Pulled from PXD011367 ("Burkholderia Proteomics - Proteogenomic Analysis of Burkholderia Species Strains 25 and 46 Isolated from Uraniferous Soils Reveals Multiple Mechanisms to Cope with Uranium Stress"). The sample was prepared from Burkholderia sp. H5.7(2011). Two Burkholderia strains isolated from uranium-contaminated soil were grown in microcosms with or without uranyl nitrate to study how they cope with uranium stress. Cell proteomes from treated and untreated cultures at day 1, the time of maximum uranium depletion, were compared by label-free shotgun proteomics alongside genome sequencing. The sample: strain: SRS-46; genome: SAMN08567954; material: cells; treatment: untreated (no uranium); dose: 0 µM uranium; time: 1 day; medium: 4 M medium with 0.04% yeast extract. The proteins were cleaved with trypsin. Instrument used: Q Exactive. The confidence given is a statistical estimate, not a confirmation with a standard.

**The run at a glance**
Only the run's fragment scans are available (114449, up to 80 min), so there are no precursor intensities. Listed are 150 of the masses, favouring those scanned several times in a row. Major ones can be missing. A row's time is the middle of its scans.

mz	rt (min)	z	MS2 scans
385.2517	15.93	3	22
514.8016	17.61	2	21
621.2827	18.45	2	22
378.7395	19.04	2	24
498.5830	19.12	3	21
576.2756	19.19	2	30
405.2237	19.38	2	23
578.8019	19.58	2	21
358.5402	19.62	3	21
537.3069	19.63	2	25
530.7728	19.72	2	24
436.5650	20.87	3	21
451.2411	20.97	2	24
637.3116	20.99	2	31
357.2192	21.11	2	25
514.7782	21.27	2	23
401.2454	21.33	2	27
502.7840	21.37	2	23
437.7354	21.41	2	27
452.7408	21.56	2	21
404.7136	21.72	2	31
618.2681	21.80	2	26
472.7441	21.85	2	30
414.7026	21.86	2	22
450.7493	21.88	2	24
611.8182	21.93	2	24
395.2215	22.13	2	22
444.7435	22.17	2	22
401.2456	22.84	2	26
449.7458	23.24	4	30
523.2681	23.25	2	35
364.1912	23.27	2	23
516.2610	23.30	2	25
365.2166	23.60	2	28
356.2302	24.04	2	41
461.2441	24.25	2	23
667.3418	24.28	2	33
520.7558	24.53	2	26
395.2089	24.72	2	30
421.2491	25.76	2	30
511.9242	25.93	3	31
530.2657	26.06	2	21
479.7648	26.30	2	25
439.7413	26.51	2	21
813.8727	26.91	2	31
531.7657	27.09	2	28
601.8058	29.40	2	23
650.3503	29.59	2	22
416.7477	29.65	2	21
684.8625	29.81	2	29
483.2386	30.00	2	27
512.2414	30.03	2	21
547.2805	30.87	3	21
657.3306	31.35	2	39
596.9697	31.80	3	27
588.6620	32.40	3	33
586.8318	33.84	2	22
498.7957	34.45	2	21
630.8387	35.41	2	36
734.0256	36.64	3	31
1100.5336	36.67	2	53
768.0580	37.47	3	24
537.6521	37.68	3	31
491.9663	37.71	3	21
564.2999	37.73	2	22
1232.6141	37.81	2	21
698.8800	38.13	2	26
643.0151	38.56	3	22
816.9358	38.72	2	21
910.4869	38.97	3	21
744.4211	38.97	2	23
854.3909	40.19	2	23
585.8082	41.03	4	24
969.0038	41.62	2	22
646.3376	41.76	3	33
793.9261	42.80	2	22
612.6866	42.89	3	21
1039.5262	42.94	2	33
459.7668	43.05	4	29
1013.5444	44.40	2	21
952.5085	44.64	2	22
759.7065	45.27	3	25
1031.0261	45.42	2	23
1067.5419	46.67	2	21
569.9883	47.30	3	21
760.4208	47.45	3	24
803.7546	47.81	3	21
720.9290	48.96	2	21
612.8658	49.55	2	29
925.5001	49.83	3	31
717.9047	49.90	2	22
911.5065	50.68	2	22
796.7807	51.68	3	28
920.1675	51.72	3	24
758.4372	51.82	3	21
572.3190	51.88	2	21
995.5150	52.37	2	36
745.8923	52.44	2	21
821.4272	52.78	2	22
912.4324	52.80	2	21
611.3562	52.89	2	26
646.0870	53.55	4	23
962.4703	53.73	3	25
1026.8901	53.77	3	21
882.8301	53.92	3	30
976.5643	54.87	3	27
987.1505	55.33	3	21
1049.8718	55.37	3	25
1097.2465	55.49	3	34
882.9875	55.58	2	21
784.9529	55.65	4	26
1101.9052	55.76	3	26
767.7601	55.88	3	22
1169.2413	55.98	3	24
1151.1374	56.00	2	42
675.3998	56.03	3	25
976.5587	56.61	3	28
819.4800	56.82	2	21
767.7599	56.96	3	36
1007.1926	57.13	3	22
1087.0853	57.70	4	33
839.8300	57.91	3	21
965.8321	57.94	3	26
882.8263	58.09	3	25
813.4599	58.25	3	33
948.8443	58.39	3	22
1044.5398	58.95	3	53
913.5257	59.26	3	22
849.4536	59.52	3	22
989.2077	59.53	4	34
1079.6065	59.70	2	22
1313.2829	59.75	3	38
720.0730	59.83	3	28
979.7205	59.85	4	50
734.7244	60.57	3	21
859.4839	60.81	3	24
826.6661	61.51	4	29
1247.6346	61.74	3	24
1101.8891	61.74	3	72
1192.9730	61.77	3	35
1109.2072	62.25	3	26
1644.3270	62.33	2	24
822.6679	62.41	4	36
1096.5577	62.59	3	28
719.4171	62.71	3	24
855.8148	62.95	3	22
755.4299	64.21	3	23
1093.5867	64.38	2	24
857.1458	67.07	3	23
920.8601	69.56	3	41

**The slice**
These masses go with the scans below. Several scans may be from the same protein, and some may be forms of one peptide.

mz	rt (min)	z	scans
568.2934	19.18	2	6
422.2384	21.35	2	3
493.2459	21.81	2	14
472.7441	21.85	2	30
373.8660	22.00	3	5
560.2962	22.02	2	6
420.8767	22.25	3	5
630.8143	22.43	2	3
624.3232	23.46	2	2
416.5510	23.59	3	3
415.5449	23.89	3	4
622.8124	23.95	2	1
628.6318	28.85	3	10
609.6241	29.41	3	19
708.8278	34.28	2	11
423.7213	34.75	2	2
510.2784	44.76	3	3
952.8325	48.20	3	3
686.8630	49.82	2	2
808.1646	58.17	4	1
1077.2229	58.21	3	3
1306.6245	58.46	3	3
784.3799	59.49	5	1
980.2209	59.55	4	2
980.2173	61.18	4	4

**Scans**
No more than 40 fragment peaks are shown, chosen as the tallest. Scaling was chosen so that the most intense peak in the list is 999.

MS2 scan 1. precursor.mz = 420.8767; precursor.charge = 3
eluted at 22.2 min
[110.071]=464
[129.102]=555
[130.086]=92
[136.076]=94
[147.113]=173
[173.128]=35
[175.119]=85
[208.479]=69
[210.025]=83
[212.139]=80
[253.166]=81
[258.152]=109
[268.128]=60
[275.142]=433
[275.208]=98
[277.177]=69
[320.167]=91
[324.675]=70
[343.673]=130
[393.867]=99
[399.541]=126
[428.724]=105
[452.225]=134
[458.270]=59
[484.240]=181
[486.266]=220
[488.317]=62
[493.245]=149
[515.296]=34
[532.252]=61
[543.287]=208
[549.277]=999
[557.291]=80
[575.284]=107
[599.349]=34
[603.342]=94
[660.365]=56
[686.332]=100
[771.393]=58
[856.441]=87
Peak labels: {"y1": 175.119, "y3": 452.225, "y4": 549.277, "y4++": 275.142, "y5": 686.332, "y5++": 343.673, "y7": 856.441, "y7++": 428.724, "y8++": 493.245, "y9++": 557.291, "b5": 575.284, "y4-NH3": 532.252, "y8-H2O++": 484.240, "b2-CH4SO": 212.139, "p-CH4SO+++": 399.541, "imm(H)": 110.071, "imm(Y)": 136.076}
Peptide matches: {"M[+15.9949]KEGIHPNYR": "99%"}
From: Large ribosomal subunit protein bL31B (rpmE2, A0A081V4G1, Burkholderia cepacia)

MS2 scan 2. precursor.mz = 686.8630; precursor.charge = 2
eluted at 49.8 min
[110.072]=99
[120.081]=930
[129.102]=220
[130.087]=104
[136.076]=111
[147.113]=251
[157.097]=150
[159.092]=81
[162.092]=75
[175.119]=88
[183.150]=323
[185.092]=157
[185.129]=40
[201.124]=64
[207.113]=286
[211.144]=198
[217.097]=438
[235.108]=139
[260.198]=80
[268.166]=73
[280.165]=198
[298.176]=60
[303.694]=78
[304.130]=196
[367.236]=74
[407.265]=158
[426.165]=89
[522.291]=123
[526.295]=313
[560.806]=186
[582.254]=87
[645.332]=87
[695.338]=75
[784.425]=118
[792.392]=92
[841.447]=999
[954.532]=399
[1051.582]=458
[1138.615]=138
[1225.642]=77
Peak labels: {"y1": 147.113, "y2": 260.198, "y3": 407.265, "y4": 522.291, "y6": 784.425, "y7": 841.447, "y8": 954.532, "y9": 1051.582, "y9++": 526.295, "y10": 1138.615, "y11": 1225.642, "b2": 235.108, "y1-H2O": 129.102, "y1-NH3": 130.087, "y10-H2O++": 560.806, "b2-H2O": 217.097, "b3-H2O": 304.130, "a2": 207.113, "internal GV": 157.097, "internal PL-CO": 183.150, "internal SP": 185.092, "internal PL": 211.144, "internal PLG": 268.166, "internal SPL-H2O": 280.165, "internal SPL": 298.176, "internal PLGV": 367.236, "internal YDF": 426.165, "imm(F)": 120.081, "imm(Y)": 136.076}
Peptide matches: {"FSSPLGVYDFIK": "99%"}
From: Histidinol dehydrogenase (hisD, A0A1B4PNF6, Burkholderia cepacia)

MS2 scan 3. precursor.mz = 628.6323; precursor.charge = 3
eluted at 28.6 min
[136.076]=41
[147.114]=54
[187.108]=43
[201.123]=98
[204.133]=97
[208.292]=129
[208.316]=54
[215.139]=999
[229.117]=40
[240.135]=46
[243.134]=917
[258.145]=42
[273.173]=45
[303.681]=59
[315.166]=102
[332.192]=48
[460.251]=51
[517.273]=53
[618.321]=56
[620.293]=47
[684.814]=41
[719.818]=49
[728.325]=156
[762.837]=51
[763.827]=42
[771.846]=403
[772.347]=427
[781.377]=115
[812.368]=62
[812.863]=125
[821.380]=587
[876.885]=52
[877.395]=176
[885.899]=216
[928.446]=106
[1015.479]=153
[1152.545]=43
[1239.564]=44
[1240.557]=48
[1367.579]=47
Peak labels: none
Peptide matches: unknown

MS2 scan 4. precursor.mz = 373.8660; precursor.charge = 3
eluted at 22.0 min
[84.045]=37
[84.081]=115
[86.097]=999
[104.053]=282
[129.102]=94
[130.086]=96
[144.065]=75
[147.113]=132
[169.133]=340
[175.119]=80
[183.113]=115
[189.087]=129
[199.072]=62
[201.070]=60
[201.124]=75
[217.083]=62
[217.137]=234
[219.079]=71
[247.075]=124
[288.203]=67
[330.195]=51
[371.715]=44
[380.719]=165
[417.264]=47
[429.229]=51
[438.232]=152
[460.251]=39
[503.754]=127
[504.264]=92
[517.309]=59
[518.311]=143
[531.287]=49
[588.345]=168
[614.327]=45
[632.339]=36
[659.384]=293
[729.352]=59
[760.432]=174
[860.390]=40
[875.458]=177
Peak labels: {"y1": 147.113, "y5": 588.345, "y6": 659.384, "y6++": 330.195, "y7": 760.432, "y7++": 380.719, "y8": 875.458, "y8++": 438.232, "y9++": 503.754, "y1-H2O": 129.102, "y1-NH3": 130.086, "y7-H2O++": 371.715, "y8-H2O++": 429.229, "a2": 217.137, "internal DT-CO": 189.087, "internal DT-H2O": 199.072, "internal DT": 217.083, "internal MD-CO": 219.079, "internal MD": 247.075, "imm(E-H2O)": 84.045, "imm(K-NH3)": 84.081, "imm(L/I)": 86.097, "imm(M)": 104.053}
Peptide matches: {"IMDTAGRVEK": "99%"}
From: Large ribosomal subunit protein bL31B (rpmE2, A0A081V4G1, Burkholderia cepacia)

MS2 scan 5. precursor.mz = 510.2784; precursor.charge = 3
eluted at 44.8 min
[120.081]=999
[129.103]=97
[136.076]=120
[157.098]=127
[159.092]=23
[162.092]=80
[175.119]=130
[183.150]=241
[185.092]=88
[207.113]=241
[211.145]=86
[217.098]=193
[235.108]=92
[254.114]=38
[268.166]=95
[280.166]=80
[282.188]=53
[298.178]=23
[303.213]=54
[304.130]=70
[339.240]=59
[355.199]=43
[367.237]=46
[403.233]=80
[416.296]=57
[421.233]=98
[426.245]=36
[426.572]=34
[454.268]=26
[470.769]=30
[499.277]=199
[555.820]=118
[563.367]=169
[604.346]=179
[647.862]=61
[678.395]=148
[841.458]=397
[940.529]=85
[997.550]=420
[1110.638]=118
Relative to scan 2, this peptide measures about 156.10 Da heavier. Recurring here: that scan's b2. Moved by the same mass: scan 2's y1 to 303.213 (y2 here), y2 to 416.296 (y3 here), y3 to 563.367 (y4 here), y4 to 678.395 (y5 here), y6 to 940.529 (y7 here).
Peak labels: {"y1": 175.119, "y2": 303.213, "y3": 416.296, "y4": 563.367, "y4++": 282.188, "y5": 678.395, "y6": 841.458, "y6++": 421.233, "y7": 940.529, "y7++": 470.769, "y8": 997.550, "y8++": 499.277, "y9": 1110.638, "y9++": 555.820, "y10++": 604.346, "y10+++": 403.233, "y11++": 647.862, "b2": 235.108, "b2-H2O": 217.098, "b3-H2O": 304.130, "a2": 207.113, "internal GV-CO": 129.103, "internal GV": 157.098, "internal PL-CO": 183.150, "internal SP": 185.092, "internal PL": 211.145, "internal PLG": 268.166, "internal SPL-H2O": 280.166, "internal SPL": 298.178, "internal SPLG": 355.199, "internal PLGV": 367.237, "imm(F)": 120.081, "imm(Y)": 136.076}
Peptide matches: {"FSSPLGVYDFIKR": "99%"}
From: Histidinol dehydrogenase (hisD, A0A1B4PNF6, Burkholderia cepacia)

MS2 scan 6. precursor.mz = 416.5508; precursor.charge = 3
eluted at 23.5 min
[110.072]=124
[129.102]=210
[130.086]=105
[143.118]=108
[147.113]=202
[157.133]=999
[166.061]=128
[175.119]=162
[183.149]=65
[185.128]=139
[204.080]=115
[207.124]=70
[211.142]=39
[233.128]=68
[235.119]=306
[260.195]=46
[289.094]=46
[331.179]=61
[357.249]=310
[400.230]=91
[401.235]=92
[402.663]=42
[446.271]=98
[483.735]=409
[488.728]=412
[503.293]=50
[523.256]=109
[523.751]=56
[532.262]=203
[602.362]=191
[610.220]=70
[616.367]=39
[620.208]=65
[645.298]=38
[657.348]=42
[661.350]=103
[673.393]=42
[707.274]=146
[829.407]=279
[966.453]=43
Peak labels: {"y1": 147.113, "y2": 260.195, "y3": 357.249, "y6": 657.348, "y8": 829.407, "y9": 966.453, "y9++": 483.735, "y10++": 532.262, "b2": 185.128, "y1-H2O": 129.102, "y1-NH3": 130.086, "y10-H2O++": 523.256, "y10-NH3++": 523.751, "a2": 157.133, "internal IP-CO": 183.149, "internal PH-CO": 207.124, "internal IP": 211.142, "internal PH": 235.119, "imm(H)": 110.072}
Peptide matches: {"AIPHGDNGEPIK": "99%"}
From: META domain protein (DM43_5133, A0AA88Z4Y8, Burkholderia cepacia)

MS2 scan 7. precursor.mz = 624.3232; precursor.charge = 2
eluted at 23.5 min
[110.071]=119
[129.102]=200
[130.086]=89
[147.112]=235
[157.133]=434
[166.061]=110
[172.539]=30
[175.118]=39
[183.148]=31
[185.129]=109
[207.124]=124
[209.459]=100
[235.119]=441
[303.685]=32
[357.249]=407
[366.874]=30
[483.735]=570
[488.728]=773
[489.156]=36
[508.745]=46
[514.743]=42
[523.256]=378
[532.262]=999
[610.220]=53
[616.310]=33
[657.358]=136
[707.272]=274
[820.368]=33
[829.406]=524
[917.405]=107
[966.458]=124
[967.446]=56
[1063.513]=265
The same neutral mass as scan 6, in a different charge state and at about the same time. Recurring here: that scan's b2, y1, y3, y6, y8, y9, y9++ and y10++.
Peak labels: {"y1": 147.112, "y3": 357.249, "y6": 657.358, "y8": 829.406, "y9": 966.458, "y9++": 483.735, "y10": 1063.513, "y10++": 532.262, "b2": 185.129, "y1-H2O": 129.102, "y1-NH3": 130.086, "y10-H2O++": 523.256, "a2": 157.133, "internal PH-CO": 207.124, "internal PH": 235.119, "imm(H)": 110.071}
Peptide matches: {"AIPHGDNGEPIK": "99%"}
From: META domain protein (DM43_5133, A0AA88Z4Y8, Burkholderia cepacia)

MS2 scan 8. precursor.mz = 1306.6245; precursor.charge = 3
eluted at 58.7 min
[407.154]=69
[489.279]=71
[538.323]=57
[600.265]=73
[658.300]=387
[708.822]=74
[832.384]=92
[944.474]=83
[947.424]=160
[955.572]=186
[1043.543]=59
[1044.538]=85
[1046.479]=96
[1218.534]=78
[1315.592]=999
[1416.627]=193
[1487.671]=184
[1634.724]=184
Peak labels: {"y4": 489.279, "y7": 832.384, "y8": 947.424, "y9": 1046.479, "y11": 1218.534, "y12": 1315.592, "y12++": 658.300, "y13": 1416.627, "y13++": 708.822, "y14": 1487.671, "y15": 1634.724, "b3": 407.154}
Peptide matches: {"QYDPVVDLVQAVTADNYFGSTFATPGDVDNNDNSLR": "90%"}
From: Porin (VL15_30650, A0A0J5WLK4, Burkholderia cepacia)

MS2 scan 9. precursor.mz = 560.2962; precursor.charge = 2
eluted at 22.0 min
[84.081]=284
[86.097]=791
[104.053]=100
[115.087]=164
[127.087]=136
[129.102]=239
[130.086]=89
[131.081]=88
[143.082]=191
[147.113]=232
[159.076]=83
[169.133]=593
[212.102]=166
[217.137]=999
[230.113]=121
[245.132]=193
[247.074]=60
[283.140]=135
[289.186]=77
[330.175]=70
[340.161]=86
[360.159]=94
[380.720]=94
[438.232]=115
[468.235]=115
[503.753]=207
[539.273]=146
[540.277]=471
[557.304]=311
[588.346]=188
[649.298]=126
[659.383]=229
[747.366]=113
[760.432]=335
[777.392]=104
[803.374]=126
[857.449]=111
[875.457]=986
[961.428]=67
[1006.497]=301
Same neutral mass as scan 4, at another charge and at about the same time. The peaks in common include scan 4's y1, y5, y6, y7, y7++, y8, y8++ and y9++.
Peak labels: {"y1": 147.113, "y5": 588.346, "y6": 659.383, "y7": 760.432, "y7++": 380.720, "y8": 875.457, "y8++": 438.232, "y9": 1006.497, "y9++": 503.753, "b2": 245.132, "b3": 360.159, "y1-H2O": 129.102, "y1-NH3": 130.086, "y8-H2O": 857.449, "a2": 217.137, "internal TAG-H2O": 212.102, "internal TAG": 230.113, "internal MD": 247.074, "imm(K-NH3)": 84.081, "imm(L/I)": 86.097, "imm(M)": 104.053}
Peptide matches: {"IMDTAGRVEK": "99%"}
From: Large ribosomal subunit protein bL31B (rpmE2, A0A081V4G1, Burkholderia cepacia)

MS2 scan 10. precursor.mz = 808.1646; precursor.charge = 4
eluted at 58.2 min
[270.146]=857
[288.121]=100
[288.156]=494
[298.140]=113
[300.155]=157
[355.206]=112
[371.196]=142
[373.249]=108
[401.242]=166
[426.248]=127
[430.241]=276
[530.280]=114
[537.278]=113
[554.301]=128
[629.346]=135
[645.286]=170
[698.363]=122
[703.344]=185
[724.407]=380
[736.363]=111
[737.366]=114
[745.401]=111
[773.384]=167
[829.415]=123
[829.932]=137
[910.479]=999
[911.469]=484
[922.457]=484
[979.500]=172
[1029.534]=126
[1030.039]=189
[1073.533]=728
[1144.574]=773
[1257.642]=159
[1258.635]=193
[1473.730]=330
Peak labels: {"y3": 355.206, "y4": 426.248, "y5": 554.301, "y7": 724.407, "y9": 910.479, "y10": 1073.533, "y10++": 537.278, "y11": 1144.574, "y12": 1257.642, "y14": 1473.730, "y14++": 737.366, "y16++": 829.415, "y18++": 922.457, "y20++": 1029.534, "b3": 288.156, "b4": 401.242, "b5": 530.280, "b6": 629.346, "b3-H2O": 270.146, "b7-H2O": 698.363, "internal LGE": 300.155, "y20++ isotope": 1030.039, "y12 isotope": 1258.635}
Peptide matches: {"SSLIEVSAEGAQTLGEIASELAYGEGLQAHAK": "99%"}
From: Histidinol dehydrogenase (hisD, A0A1B4PNF6, Burkholderia cepacia)

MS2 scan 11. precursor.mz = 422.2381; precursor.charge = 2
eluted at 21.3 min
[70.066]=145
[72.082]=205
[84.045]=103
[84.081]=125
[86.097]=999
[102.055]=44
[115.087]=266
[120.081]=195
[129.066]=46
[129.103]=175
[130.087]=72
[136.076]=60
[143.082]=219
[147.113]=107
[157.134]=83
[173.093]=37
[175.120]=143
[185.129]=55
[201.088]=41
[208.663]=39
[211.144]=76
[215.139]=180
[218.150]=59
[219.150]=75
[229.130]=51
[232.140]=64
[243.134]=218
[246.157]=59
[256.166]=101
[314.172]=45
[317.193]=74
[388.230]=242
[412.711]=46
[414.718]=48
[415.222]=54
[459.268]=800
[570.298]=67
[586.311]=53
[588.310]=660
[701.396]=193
Peak labels: {"y1": 175.120, "y2": 246.157, "y3": 317.193, "y4": 388.230, "y5": 459.268, "y6": 588.310, "y7": 701.396, "b2": 143.082, "b3": 256.166, "y2-NH3": 229.130, "y6-H2O": 570.298, "a2": 115.087, "internal AL-CO": 157.134, "internal EA-CO": 173.093, "internal AL": 185.129, "internal EA": 201.088, "internal LE-CO": 215.139, "internal LE": 243.134, "internal ALE": 314.172, "imm(E-H2O)": 84.045, "imm(L/I)": 86.097, "imm(E)": 102.055}
Peptide matches: {"AALEAAAAR": "99%"}
From: Histidinol dehydrogenase (hisD, A0A1B4PNF6, Burkholderia cepacia)

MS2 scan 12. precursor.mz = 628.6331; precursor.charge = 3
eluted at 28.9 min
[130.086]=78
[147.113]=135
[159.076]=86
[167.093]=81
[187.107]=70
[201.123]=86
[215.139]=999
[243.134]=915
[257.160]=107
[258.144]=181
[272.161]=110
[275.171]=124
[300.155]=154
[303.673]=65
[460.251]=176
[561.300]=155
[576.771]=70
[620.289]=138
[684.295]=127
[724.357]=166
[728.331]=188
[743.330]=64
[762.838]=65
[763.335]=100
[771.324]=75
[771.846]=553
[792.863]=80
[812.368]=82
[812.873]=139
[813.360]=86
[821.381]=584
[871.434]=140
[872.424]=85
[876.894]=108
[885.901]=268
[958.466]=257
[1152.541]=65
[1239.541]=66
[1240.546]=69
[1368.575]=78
Peak labels: {"y1": 147.113, "y2": 275.171, "y4": 460.251, "y5": 561.300, "y6": 724.357, "y7": 871.434, "y8": 958.466, "y9": 1152.541, "y9++": 576.771, "y10++": 620.289, "y12++": 728.331, "y13++": 771.846, "y14++": 821.381, "y15++": 885.901, "b2": 243.134, "y1-NH3": 130.086, "y2-H2O": 257.160, "y2-NH3": 258.144, "y13-H2O++": 762.838, "y13-NH3++": 763.335, "y14-H2O++": 812.368, "y14-NH3++": 812.873, "y15-H2O++": 876.894, "a2": 215.139, "internal TG": 159.076, "internal VS": 187.107}
Peptide matches: {"IEVSSESH[+57.0215]SFYTGQQK": "90%"}
From: Large ribosomal subunit protein bL31B (rpmE2, A0A081V4G1, Burkholderia cepacia)

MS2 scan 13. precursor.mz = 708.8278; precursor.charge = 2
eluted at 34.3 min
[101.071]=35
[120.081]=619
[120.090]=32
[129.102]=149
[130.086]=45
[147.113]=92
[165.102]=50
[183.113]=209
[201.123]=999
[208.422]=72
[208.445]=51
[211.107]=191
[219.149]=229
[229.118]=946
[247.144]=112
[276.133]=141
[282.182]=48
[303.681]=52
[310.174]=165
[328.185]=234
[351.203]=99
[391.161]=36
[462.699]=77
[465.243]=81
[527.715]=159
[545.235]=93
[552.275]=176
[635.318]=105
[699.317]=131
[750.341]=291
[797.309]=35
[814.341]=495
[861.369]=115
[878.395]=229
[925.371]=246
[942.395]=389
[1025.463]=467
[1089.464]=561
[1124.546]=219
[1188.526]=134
Peak labels: {"y1": 147.113, "y3": 351.203, "y4": 465.243, "y5": 552.275, "y6": 699.317, "y7": 814.341, "y8": 942.395, "y9": 1089.464, "y9++": 545.235, "y10": 1188.526, "b2": 229.118, "b3": 328.185, "y1-H2O": 129.102, "y1-NH3": 130.086, "y7-CH4SO": 750.341, "y7-NH3": 797.309, "y8-CH4SO": 878.395, "y8-NH3": 925.371, "y8-H2O++": 462.699, "y9-CH4SO": 1025.463, "b2-H2O": 211.107, "b3-H2O": 310.174, "a2": 201.123, "internal VF-CO": 219.149, "internal VF": 247.144, "internal FQ": 276.133, "internal FQD": 391.161, "imm(Q)": 101.071, "imm(F)": 120.081}
Peptide matches: {"EVVFQDM[+15.9949]SNGFK": "99%"}
From: Large ribosomal subunit protein bL31B (rpmE2, A0A081V4G1, Burkholderia cepacia)

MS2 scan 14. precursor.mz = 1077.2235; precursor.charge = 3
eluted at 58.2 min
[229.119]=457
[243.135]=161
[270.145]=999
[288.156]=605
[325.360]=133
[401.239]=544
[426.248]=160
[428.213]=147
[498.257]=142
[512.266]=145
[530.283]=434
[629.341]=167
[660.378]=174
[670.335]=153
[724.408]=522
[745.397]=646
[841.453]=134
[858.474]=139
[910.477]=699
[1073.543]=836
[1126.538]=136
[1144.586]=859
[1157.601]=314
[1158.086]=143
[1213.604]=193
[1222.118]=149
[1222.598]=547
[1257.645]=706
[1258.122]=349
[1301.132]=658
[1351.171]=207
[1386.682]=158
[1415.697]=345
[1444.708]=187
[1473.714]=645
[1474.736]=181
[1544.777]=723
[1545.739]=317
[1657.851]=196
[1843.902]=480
Same neutral mass as scan 10, in a different charge state and at about the same time. Shared peaks include scan 10's b6, y4, y7, y9, y10, y11, y12 and y14.
Peak labels: {"y4": 426.248, "y7": 724.408, "y9": 910.477, "y10": 1073.543, "y11": 1144.586, "y12": 1257.645, "y13": 1386.682, "y14": 1473.714, "y15": 1544.777, "y16": 1657.851, "y23++": 1157.601, "y24++": 1222.118, "y26++": 1301.132, "b3": 288.156, "b4": 401.239, "b5": 530.283, "b6": 629.341, "b19": 1843.902, "y24-NH3++": 1213.604, "b3-H2O": 270.145, "b5-H2O": 512.266, "internal EV": 229.119, "internal IE": 243.135, "internal EGLQ": 428.213}
Peptide matches: {"SSLIEVSAEGAQTLGEIASELAYGEGLQAHAK": "99%"}
From: Histidinol dehydrogenase (hisD, A0A1B4PNF6, Burkholderia cepacia)

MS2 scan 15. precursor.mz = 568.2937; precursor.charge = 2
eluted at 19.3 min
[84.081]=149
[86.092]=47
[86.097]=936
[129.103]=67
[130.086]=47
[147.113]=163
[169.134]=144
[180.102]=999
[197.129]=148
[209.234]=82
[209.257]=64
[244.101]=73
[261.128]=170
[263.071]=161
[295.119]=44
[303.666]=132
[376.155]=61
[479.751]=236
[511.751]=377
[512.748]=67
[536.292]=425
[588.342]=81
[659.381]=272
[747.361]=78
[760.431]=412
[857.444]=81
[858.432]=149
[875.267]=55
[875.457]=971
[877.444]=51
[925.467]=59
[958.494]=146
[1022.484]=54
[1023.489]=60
Against scan 9, the neutral mass is about 15.99 Da heavier. Shared peaks include that scan's y1, y5, y6, y7 and y8. Moved by the same mass, divided by the ion's charge: that scan's b2 to 261.128, b3 to 376.155, y9 to 1022.484, y9++ to 511.751.
Peak labels: {"y1": 147.113, "y5": 588.342, "y6": 659.381, "y7": 760.431, "y8": 875.457, "y9": 1022.484, "y9++": 511.751, "b2": 261.128, "b3": 376.155, "y1-H2O": 129.103, "y1-NH3": 130.086, "y8-H2O": 857.444, "y8-NH3": 858.432, "y9-CH4SO": 958.494, "y9-CH4SO++": 479.751, "b2-CH4SO": 197.129, "p-CH4SO++": 536.292, "internal M[+15.9949]D": 263.071, "imm(K-NH3)": 84.081, "imm(L/I)": 86.097, "y9 isotope": 1023.489}
Peptide matches: {"IM[+15.9949]DTAGRVEK": "99%"}
From: Large ribosomal subunit protein bL31B (rpmE2, A0A081V4G1, Burkholderia cepacia)

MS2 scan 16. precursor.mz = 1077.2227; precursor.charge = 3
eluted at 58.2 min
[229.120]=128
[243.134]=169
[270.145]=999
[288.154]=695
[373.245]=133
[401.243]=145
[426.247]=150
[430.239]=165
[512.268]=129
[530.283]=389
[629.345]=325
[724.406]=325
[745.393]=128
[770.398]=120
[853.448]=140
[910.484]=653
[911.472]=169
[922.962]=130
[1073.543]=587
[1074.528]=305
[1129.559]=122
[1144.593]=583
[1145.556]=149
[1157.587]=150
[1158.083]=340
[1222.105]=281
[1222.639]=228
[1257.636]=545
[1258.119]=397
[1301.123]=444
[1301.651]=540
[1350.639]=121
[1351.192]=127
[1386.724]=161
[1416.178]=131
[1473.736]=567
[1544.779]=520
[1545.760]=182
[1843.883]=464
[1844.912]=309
Same precursor as scan 14 and at about the same time. The peaks in common include scan 14's y10, y11, y12, y14, y15, y23++, y24++ and y26++.
Peak labels: {"y4": 426.247, "y7": 724.406, "y8": 853.448, "y9": 910.484, "y10": 1073.543, "y11": 1144.593, "y12": 1257.636, "y14": 1473.736, "y15": 1544.779, "y18": 1843.883, "y23++": 1157.587, "y24++": 1222.105, "y26++": 1301.123, "b3": 288.154, "b4": 401.243, "b5": 530.283, "b6": 629.345, "b14": 1386.724, "b3-H2O": 270.145, "b5-H2O": 512.268, "a4": 373.245, "internal EV": 229.120, "internal IE": 243.134, "y23++ isotope": 1158.083}
Peptide matches: {"SSLIEVSAEGAQTLGEIASELAYGEGLQAHAK": "99%"}
From: Histidinol dehydrogenase (hisD, A0A1B4PNF6, Burkholderia cepacia)

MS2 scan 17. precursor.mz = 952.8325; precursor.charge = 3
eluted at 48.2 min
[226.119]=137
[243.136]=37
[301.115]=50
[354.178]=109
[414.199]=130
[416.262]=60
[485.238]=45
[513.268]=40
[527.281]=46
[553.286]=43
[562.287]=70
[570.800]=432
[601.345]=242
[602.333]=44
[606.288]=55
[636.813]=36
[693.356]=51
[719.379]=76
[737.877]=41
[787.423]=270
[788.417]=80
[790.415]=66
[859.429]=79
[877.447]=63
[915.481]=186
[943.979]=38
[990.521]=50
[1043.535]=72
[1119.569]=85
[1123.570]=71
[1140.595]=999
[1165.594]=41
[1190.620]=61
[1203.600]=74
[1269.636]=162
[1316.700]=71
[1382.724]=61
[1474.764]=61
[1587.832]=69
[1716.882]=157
Peak labels: {"y3": 416.262, "y5": 601.345, "y6": 787.423, "y7": 915.481, "y8": 1043.535, "y9": 1140.595, "y9++": 570.800, "y10": 1269.636, "y11": 1382.724, "y20++": 1165.594, "b4": 414.199, "b5": 527.281, "b11": 1203.600, "b12": 1316.700, "b14": 1474.764, "b14++": 737.877, "b15": 1587.832, "b16": 1716.882, "y9-NH3": 1123.570, "y9-NH3++": 562.287, "b13-H2O++": 693.356, "b20-H2O++": 1119.569, "internal PQ": 226.119, "internal LE": 243.136, "internal AND": 301.115, "internal PQQ": 354.178, "internal PEHLE": 606.288}
Peptide matches: {"IANDIAPEHLEISALEPQQWGQQIR": "99%"}
From: Histidinol dehydrogenase (hisD, A0A1B4PNF6, Burkholderia cepacia)

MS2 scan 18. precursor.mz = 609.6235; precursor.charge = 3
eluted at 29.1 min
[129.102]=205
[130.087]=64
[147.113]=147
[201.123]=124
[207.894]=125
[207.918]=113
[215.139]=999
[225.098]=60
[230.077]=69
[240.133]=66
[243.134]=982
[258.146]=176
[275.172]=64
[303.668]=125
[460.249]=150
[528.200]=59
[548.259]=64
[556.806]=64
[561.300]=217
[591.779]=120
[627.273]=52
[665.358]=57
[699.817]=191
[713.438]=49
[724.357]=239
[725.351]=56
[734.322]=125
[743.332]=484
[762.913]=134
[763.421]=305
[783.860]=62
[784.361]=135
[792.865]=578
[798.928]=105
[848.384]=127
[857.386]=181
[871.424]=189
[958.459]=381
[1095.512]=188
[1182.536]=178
Relative to scan 12, this peptide measures about 57.03 Da lighter. Shared peaks include that scan's b2, y1, y2, y4, y5, y6, y7 and y8. Moved by the same mass, divided by the ion's charge: that scan's y9 to 1095.512, y9++ to 548.259, y10++ to 591.779, y12++ to 699.817, y13++ to 743.332.
Peak labels: {"y1": 147.113, "y2": 275.172, "y4": 460.249, "y5": 561.300, "y6": 724.357, "y7": 871.424, "y8": 958.459, "y9": 1095.512, "y9++": 548.259, "y10": 1182.536, "y10++": 591.779, "y12++": 699.817, "y13++": 743.332, "y14++": 792.865, "y15++": 857.386, "b2": 243.134, "y1-H2O": 129.102, "y1-NH3": 130.087, "y2-NH3": 258.146, "y13-H2O++": 734.322, "y14-H2O++": 783.860, "y14-NH3++": 784.361, "y15-H2O++": 848.384, "a2": 215.139, "internal SH": 225.098}
Peptide matches: {"IEVSSESHSFYTGQQK": "99%"}
From: Large ribosomal subunit protein bL31B (rpmE2, A0A081V4G1, Burkholderia cepacia)

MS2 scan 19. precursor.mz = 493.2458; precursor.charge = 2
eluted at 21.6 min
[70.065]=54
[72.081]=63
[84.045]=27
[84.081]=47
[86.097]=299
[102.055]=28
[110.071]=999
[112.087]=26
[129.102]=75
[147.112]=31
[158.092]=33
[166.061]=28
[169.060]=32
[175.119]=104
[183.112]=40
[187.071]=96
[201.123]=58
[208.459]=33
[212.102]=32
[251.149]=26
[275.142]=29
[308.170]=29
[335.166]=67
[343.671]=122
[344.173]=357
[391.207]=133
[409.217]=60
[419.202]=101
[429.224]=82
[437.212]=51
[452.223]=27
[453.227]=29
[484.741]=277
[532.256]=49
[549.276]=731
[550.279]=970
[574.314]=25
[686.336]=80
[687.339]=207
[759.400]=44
Against scan 1, the neutral mass is about 275.13 Da lighter. The peaks in common include that scan's y1, y3, y4, y4++, y5 and y5++.
Peak labels: {"y1": 175.119, "y3": 452.223, "y4": 549.276, "y4++": 275.142, "y5": 686.336, "y5++": 343.671, "b2": 187.071, "b4": 437.212, "y1-NH3": 158.092, "b2-H2O": 169.060, "b4-H2O": 419.202, "a1": 102.055, "a4": 409.217, "internal PN": 212.102, "internal IH": 251.149, "internal GIH": 308.170, "imm(P)": 70.065, "imm(E-H2O)": 84.045, "imm(L/I)": 86.097, "imm(H)": 110.071, "imm(R-NH3)": 112.087}
Peptide matches: {"EGIHPNYR": "99%"}
From: Large ribosomal subunit protein bL31B (rpmE2, A0A081V4G1, Burkholderia cepacia)

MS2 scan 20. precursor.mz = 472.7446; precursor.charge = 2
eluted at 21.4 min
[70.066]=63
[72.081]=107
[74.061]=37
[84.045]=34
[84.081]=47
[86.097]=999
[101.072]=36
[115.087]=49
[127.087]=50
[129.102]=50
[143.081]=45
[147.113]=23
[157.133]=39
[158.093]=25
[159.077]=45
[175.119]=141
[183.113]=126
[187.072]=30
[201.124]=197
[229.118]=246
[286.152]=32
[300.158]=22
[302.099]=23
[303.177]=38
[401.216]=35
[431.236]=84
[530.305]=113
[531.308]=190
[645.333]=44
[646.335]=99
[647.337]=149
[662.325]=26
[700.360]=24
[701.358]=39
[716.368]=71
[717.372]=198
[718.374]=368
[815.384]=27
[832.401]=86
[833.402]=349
Peak labels: none
Peptide matches: no reliable match

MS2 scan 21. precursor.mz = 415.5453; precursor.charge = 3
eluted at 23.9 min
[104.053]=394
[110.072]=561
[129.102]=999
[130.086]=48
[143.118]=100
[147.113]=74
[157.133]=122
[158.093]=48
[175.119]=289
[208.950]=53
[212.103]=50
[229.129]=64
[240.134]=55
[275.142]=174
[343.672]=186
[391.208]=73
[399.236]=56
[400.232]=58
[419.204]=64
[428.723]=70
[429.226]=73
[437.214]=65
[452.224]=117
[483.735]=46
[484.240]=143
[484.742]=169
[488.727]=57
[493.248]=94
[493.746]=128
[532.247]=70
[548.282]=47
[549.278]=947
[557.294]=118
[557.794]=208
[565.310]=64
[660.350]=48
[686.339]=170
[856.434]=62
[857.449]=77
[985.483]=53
Against scan 1, this peptide measures about 15.99 Da lighter. Shared peaks include scan 1's y4, y4++, y5, y5++, y7, y7++, y8++ and y9++.
Peak labels: {"y1": 175.119, "y3": 452.224, "y4": 549.278, "y4++": 275.142, "y5": 686.339, "y5++": 343.672, "y7": 856.434, "y7++": 428.723, "y8": 985.483, "y8++": 493.248, "y9++": 557.294, "y1-NH3": 158.093, "y4-NH3": 532.247, "y8-H2O++": 484.240, "y9-H2O++": 548.282, "internal PN": 212.103, "internal EGIH": 437.214, "imm(M)": 104.053, "imm(H)": 110.072, "y7++ isotope": 429.226, "y8-H2O++ isotope": 484.742}
Peptide matches: {"MKEGIHPNYR": "99%"}
From: Large ribosomal subunit protein bL31B (rpmE2, A0A081V4G1, Burkholderia cepacia)

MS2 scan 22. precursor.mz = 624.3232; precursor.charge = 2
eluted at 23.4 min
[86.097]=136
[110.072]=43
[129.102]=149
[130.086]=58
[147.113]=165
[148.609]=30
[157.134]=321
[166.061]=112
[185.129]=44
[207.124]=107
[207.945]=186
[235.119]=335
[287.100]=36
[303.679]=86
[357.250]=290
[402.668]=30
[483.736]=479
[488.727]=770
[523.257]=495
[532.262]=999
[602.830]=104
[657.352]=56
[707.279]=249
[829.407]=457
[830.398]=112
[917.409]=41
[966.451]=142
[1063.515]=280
The same precursor as scan 7 and at about the same time. Shared peaks include that scan's b2, y1, y3, y6, y8, y9++, y10 and y10++.
Peak labels: {"y1": 147.113, "y3": 357.250, "y6": 657.352, "y8": 829.407, "y9++": 483.736, "y10": 1063.515, "y10++": 532.262, "b2": 185.129, "y1-H2O": 129.102, "y1-NH3": 130.086, "y10-H2O++": 523.257, "a2": 157.134, "internal PH-CO": 207.124, "internal PH": 235.119, "internal GDN": 287.100, "imm(L/I)": 86.097, "imm(H)": 110.072}
Peptide matches: {"AIPHGDNGEPIK": "99%"}
From: META domain protein (DM43_5133, A0AA88Z4Y8, Burkholderia cepacia)

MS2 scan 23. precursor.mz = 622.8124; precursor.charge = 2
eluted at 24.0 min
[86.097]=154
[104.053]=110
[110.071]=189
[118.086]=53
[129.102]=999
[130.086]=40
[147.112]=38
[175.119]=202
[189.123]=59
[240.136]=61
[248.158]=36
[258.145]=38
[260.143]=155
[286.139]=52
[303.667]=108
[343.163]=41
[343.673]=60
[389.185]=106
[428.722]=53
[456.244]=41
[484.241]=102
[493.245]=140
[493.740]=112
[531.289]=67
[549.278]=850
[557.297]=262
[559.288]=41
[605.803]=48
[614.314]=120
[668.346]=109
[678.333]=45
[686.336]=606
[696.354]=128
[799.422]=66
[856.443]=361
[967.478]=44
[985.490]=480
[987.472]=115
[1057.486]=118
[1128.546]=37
The same neutral mass as scan 21, at another charge and at about the same time. The peaks in common include that scan's y4, y5, y5++, y7, y7++, y8, y8++ and y9++.
Peak labels: {"y1": 175.119, "y4": 549.278, "y5": 686.336, "y5++": 343.673, "y6": 799.422, "y7": 856.443, "y7++": 428.722, "y8": 985.490, "y8++": 493.245, "y9++": 557.297, "b2": 260.143, "b3": 389.185, "b5": 559.288, "b6": 696.354, "y8-H2O": 967.478, "y8-H2O++": 484.241, "b6-H2O": 678.333, "internal KE-H2O": 240.136, "internal KE": 258.145, "imm(L/I)": 86.097, "imm(M)": 104.053, "imm(H)": 110.071}
Peptide matches: {"MKEGIHPNYR": "99%"}
From: Large ribosomal subunit protein bL31B (rpmE2, A0A081V4G1, Burkholderia cepacia)

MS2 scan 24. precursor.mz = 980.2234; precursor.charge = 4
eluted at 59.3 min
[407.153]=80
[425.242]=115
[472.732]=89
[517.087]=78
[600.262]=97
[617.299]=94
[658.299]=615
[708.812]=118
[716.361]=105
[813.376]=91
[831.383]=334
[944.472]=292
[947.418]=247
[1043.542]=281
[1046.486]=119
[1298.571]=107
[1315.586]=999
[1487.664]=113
The same neutral mass as scan 8, in a different charge state. Shared peaks include that scan's b3, y8, y9, y12, y12++, y13++ and y14.
Peak labels: {"y8": 947.418, "y9": 1046.486, "y12": 1315.586, "y12++": 658.299, "y13++": 708.812, "y14": 1487.664, "b3": 407.153, "y12-NH3": 1298.571}
Peptide matches: {"QYDPVVDLVQAVTADNYFGSTFATPGDVDNNDNSLR": "60%"}
From: Porin (VL15_30650, A0A0J5WLK4, Burkholderia cepacia), if the peptide is right

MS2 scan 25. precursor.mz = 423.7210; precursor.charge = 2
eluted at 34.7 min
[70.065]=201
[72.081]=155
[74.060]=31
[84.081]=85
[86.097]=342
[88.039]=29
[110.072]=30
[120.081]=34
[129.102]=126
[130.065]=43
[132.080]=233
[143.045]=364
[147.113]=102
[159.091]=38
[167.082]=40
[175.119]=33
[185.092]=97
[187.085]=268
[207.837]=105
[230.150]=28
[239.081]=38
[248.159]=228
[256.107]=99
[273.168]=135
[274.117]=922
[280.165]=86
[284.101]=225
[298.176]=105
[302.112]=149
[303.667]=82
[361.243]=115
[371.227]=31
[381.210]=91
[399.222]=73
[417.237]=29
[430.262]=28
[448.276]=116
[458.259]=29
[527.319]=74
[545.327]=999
Peak labels: {"y1": 147.113, "y2": 248.159, "y3": 361.243, "y4": 448.276, "y5": 545.327, "y5++": 273.168, "b2": 302.112, "y1-H2O": 129.102, "y2-H2O": 230.150, "y4-H2O": 430.262, "y5-H2O": 527.319, "b2-H2O": 284.101, "a1": 88.039, "a2": 274.117, "internal PS-H2O": 167.082, "internal PS": 185.092, "internal PSI-H2O": 280.165, "internal PSI": 298.176, "internal PSIT": 399.222, "imm(P)": 70.065, "imm(T)": 74.060, "imm(K-NH3)": 84.081, "imm(L/I)": 86.097, "imm(W)": 159.091}
Peptide matches: {"DWPSITK": "99%"}
From: Ferredoxin (CO711_14030, A0A081VCG9, Burkholderia cepacia)

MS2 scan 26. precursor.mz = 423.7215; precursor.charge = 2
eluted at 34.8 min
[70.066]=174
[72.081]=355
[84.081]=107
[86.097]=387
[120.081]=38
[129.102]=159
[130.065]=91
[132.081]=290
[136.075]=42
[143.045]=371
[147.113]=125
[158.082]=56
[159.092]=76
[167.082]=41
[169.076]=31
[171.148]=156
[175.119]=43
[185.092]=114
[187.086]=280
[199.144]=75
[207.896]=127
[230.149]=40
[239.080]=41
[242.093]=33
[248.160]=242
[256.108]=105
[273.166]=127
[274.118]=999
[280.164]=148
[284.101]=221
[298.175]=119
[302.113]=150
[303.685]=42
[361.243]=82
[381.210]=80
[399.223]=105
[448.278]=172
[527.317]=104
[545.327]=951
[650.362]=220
Same precursor as scan 25 and at about the same time. The peaks in common include scan 25's b2, y1, y2, y3, y4, y5 and y5++.
Peak labels: {"y1": 147.113, "y2": 248.160, "y3": 361.243, "y4": 448.278, "y5": 545.327, "y5++": 273.166, "b2": 302.113, "y1-H2O": 129.102, "y2-H2O": 230.149, "y5-H2O": 527.317, "b2-H2O": 284.101, "a2": 274.118, "internal PS-H2O": 167.082, "internal PS": 185.092, "internal PSI-H2O": 280.164, "internal PSI": 298.175, "internal PSIT": 399.223, "imm(P)": 70.066, "imm(K-NH3)": 84.081, "imm(L/I)": 86.097, "imm(W)": 159.092}
Peptide matches: {"DWPSITK": "99%"}
From: Ferredoxin (CO711_14030, A0A081VCG9, Burkholderia cepacia)

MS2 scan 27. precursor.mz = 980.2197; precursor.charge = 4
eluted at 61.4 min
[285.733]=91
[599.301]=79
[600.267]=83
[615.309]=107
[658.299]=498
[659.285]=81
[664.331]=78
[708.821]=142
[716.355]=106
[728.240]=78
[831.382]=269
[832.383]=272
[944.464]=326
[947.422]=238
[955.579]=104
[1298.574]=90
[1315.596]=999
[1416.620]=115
The same neutral mass as scan 8, at another charge, but 3 min later. The peaks in common include that scan's y7, y8, y12, y12++, y13 and y13++.
Peak labels: {"y7": 832.383, "y8": 947.422, "y12": 1315.596, "y12++": 658.299, "y13": 1416.620, "y13++": 708.821, "y12-NH3": 1298.574}
Peptide matches: {"QYDPVVDLVQAVTADNYFGSTFATPGDVDNNDNSLR": "60%"}
From: Porin (VL15_30650, A0A0J5WLK4, Burkholderia cepacia), if the peptide is right

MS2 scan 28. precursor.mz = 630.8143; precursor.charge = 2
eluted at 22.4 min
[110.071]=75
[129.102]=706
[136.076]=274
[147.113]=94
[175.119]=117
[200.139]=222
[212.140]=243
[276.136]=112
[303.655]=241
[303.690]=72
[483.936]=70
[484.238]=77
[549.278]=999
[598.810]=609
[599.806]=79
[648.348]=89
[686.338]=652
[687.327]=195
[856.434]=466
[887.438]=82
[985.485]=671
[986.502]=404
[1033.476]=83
Same neutral mass as scan 1, in a different charge state and at about the same time. The peaks in common include that scan's y1, y4, y5 and y7.
Peak labels: {"y1": 175.119, "y4": 549.278, "y5": 686.338, "y7": 856.434, "y8": 985.485, "b2": 276.136, "y8-H2O++": 484.238, "b2-CH4SO": 212.140, "b6-CH4SO": 648.348, "p-CH4SO++": 598.810, "imm(H)": 110.071, "imm(Y)": 136.076}
Peptide matches: {"M[+15.9949]KEGIHPNYR": "99%"}
From: Large ribosomal subunit protein bL31B (rpmE2, A0A081V4G1, Burkholderia cepacia)

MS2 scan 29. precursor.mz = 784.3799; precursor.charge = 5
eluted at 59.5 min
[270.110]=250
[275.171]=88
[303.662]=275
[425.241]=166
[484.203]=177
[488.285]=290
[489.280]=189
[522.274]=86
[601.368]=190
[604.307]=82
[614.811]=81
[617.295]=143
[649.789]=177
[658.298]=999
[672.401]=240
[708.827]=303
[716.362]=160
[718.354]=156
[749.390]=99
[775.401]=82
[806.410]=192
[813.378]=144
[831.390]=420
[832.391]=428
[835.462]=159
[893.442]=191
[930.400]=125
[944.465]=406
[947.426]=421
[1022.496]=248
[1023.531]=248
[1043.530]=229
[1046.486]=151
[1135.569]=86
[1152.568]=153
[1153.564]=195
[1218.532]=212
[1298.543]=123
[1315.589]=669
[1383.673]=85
Same neutral mass as scan 8, at another charge. Recurring here: scan 8's y4, y7, y8, y9, y11, y12, y12++ and y13++.
Peak labels: {"y4": 489.280, "y5": 604.307, "y6": 718.354, "y7": 832.391, "y8": 947.426, "y9": 1046.486, "y11": 1218.532, "y12": 1315.589, "y12++": 658.298, "y13++": 708.827, "y8-NH3": 930.400, "y12-NH3": 1298.543, "y12-NH3++": 649.789, "internal PGD": 270.110, "internal PGDVD": 484.203}
Peptide matches: {"QYDPVVDLVQAVTADNYFGSTFATPGDVDNNDNSLR": "90%"}
From: Porin (VL15_30650, A0A0J5WLK4, Burkholderia cepacia)

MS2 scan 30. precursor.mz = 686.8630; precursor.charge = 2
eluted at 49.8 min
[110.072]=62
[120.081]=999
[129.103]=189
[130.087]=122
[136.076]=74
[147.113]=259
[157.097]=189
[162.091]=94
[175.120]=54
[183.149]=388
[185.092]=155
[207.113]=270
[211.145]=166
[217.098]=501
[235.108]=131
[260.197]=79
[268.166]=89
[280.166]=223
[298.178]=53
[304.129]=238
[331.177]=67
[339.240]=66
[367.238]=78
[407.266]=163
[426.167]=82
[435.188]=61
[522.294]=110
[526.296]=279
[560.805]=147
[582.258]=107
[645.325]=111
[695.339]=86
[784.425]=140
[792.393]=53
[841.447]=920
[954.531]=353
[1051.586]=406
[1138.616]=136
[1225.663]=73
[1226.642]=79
The same precursor as scan 2 and at about the same time. Shared peaks include scan 2's y3, y4, y6, y7, y8, y9, y9++ and y10.
Peak labels: {"y1": 147.113, "y2": 260.197, "y3": 407.266, "y4": 522.294, "y6": 784.425, "y7": 841.447, "y8": 954.531, "y9": 1051.586, "y9++": 526.296, "y10": 1138.616, "b2": 235.108, "y1-H2O": 129.103, "y1-NH3": 130.087, "y10-H2O++": 560.805, "b2-H2O": 217.098, "b3-H2O": 304.129, "a2": 207.113, "internal GV": 157.097, "internal PL-CO": 183.149, "internal SP": 185.092, "internal PL": 211.145, "internal PLG": 268.166, "internal SPL-H2O": 280.166, "internal SPL": 298.178, "internal PLGV": 367.238, "internal YDF": 426.167, "internal GVYD": 435.188, "internal PLGVYD": 645.325, "imm(F)": 120.081, "imm(Y)": 136.076}
Peptide matches: {"FSSPLGVYDFIK": "99%"}
From: Histidinol dehydrogenase (hisD, A0A1B4PNF6, Burkholderia cepacia)

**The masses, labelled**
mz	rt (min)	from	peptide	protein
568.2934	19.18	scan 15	IM[+15.9949]DTAGRVEK	rpmE2
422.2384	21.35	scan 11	AALEAAAAR	hisD
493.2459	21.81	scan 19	EGIHPNYR	rpmE2
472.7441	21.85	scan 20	unknown	-
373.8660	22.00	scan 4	IMDTAGRVEK	rpmE2
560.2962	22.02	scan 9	IMDTAGRVEK	rpmE2
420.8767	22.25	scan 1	M[+15.9949]KEGIHPNYR	rpmE2
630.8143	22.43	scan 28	M[+15.9949]KEGIHPNYR	rpmE2
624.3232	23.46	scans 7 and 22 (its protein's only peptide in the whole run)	AIPHGDNGEPIK	META domain protein (A0AA88Z4Y8) (rests on one peptide)
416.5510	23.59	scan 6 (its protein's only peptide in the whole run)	AIPHGDNGEPIK	META domain protein (A0AA88Z4Y8) (rests on one peptide)
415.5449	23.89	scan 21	MKEGIHPNYR	rpmE2
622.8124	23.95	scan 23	MKEGIHPNYR	rpmE2
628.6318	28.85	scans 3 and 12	IEVSSESH[+57.0215]SFYTGQQK	rpmE2
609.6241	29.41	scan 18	IEVSSESHSFYTGQQK	rpmE2
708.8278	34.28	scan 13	EVVFQDM[+15.9949]SNGFK	rpmE2
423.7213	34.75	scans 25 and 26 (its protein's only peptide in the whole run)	DWPSITK	Ferredoxin (A0A081VCG9) (rests on one peptide)
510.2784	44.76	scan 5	FSSPLGVYDFIKR	hisD
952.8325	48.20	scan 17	IANDIAPEHLEISALEPQQWGQQIR	hisD
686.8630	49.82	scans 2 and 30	FSSPLGVYDFIK	hisD
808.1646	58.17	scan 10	SSLIEVSAEGAQTLGEIASELAYGEGLQAHAK	hisD
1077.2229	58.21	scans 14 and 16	SSLIEVSAEGAQTLGEIASELAYGEGLQAHAK	hisD
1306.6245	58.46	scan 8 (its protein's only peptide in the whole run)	QYDPVVDLVQAVTADNYFGSTFATPGDVDNNDNSLR	Porin (A0A0J5WLK4) (rests on one peptide)
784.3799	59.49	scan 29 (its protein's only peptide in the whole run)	QYDPVVDLVQAVTADNYFGSTFATPGDVDNNDNSLR	Porin (A0A0J5WLK4) (rests on one peptide)
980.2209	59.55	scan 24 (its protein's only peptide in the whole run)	QYDPVVDLVQAVTADNYFGSTFATPGDVDNNDNSLR (uncertain)	Porin (A0A0J5WLK4), if the peptide is right (rests on one peptide)
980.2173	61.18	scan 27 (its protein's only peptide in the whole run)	QYDPVVDLVQAVTADNYFGSTFATPGDVDNNDNSLR (uncertain)	Porin (A0A0J5WLK4), if the peptide is right (rests on one peptide)

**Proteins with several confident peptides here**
- Scans 1, 4, 9, 12, 13, 15, 18, 19, 21, 23 and 28: 5 peptides of Large ribosomal subunit protein bL31B (rpmE2, A0A081V4G1, Burkholderia cepacia). These scans cover residues 1-22 and 47-72 of its 86 residues.
- Scans 2, 5, 10, 11, 14, 16, 17 and 30: 5 peptides of Histidinol dehydrogenase (hisD, A0A1B4PNF6, Burkholderia cepacia). These scans cover residues 90-98, 328-352 and 386-430 of its 442 residues.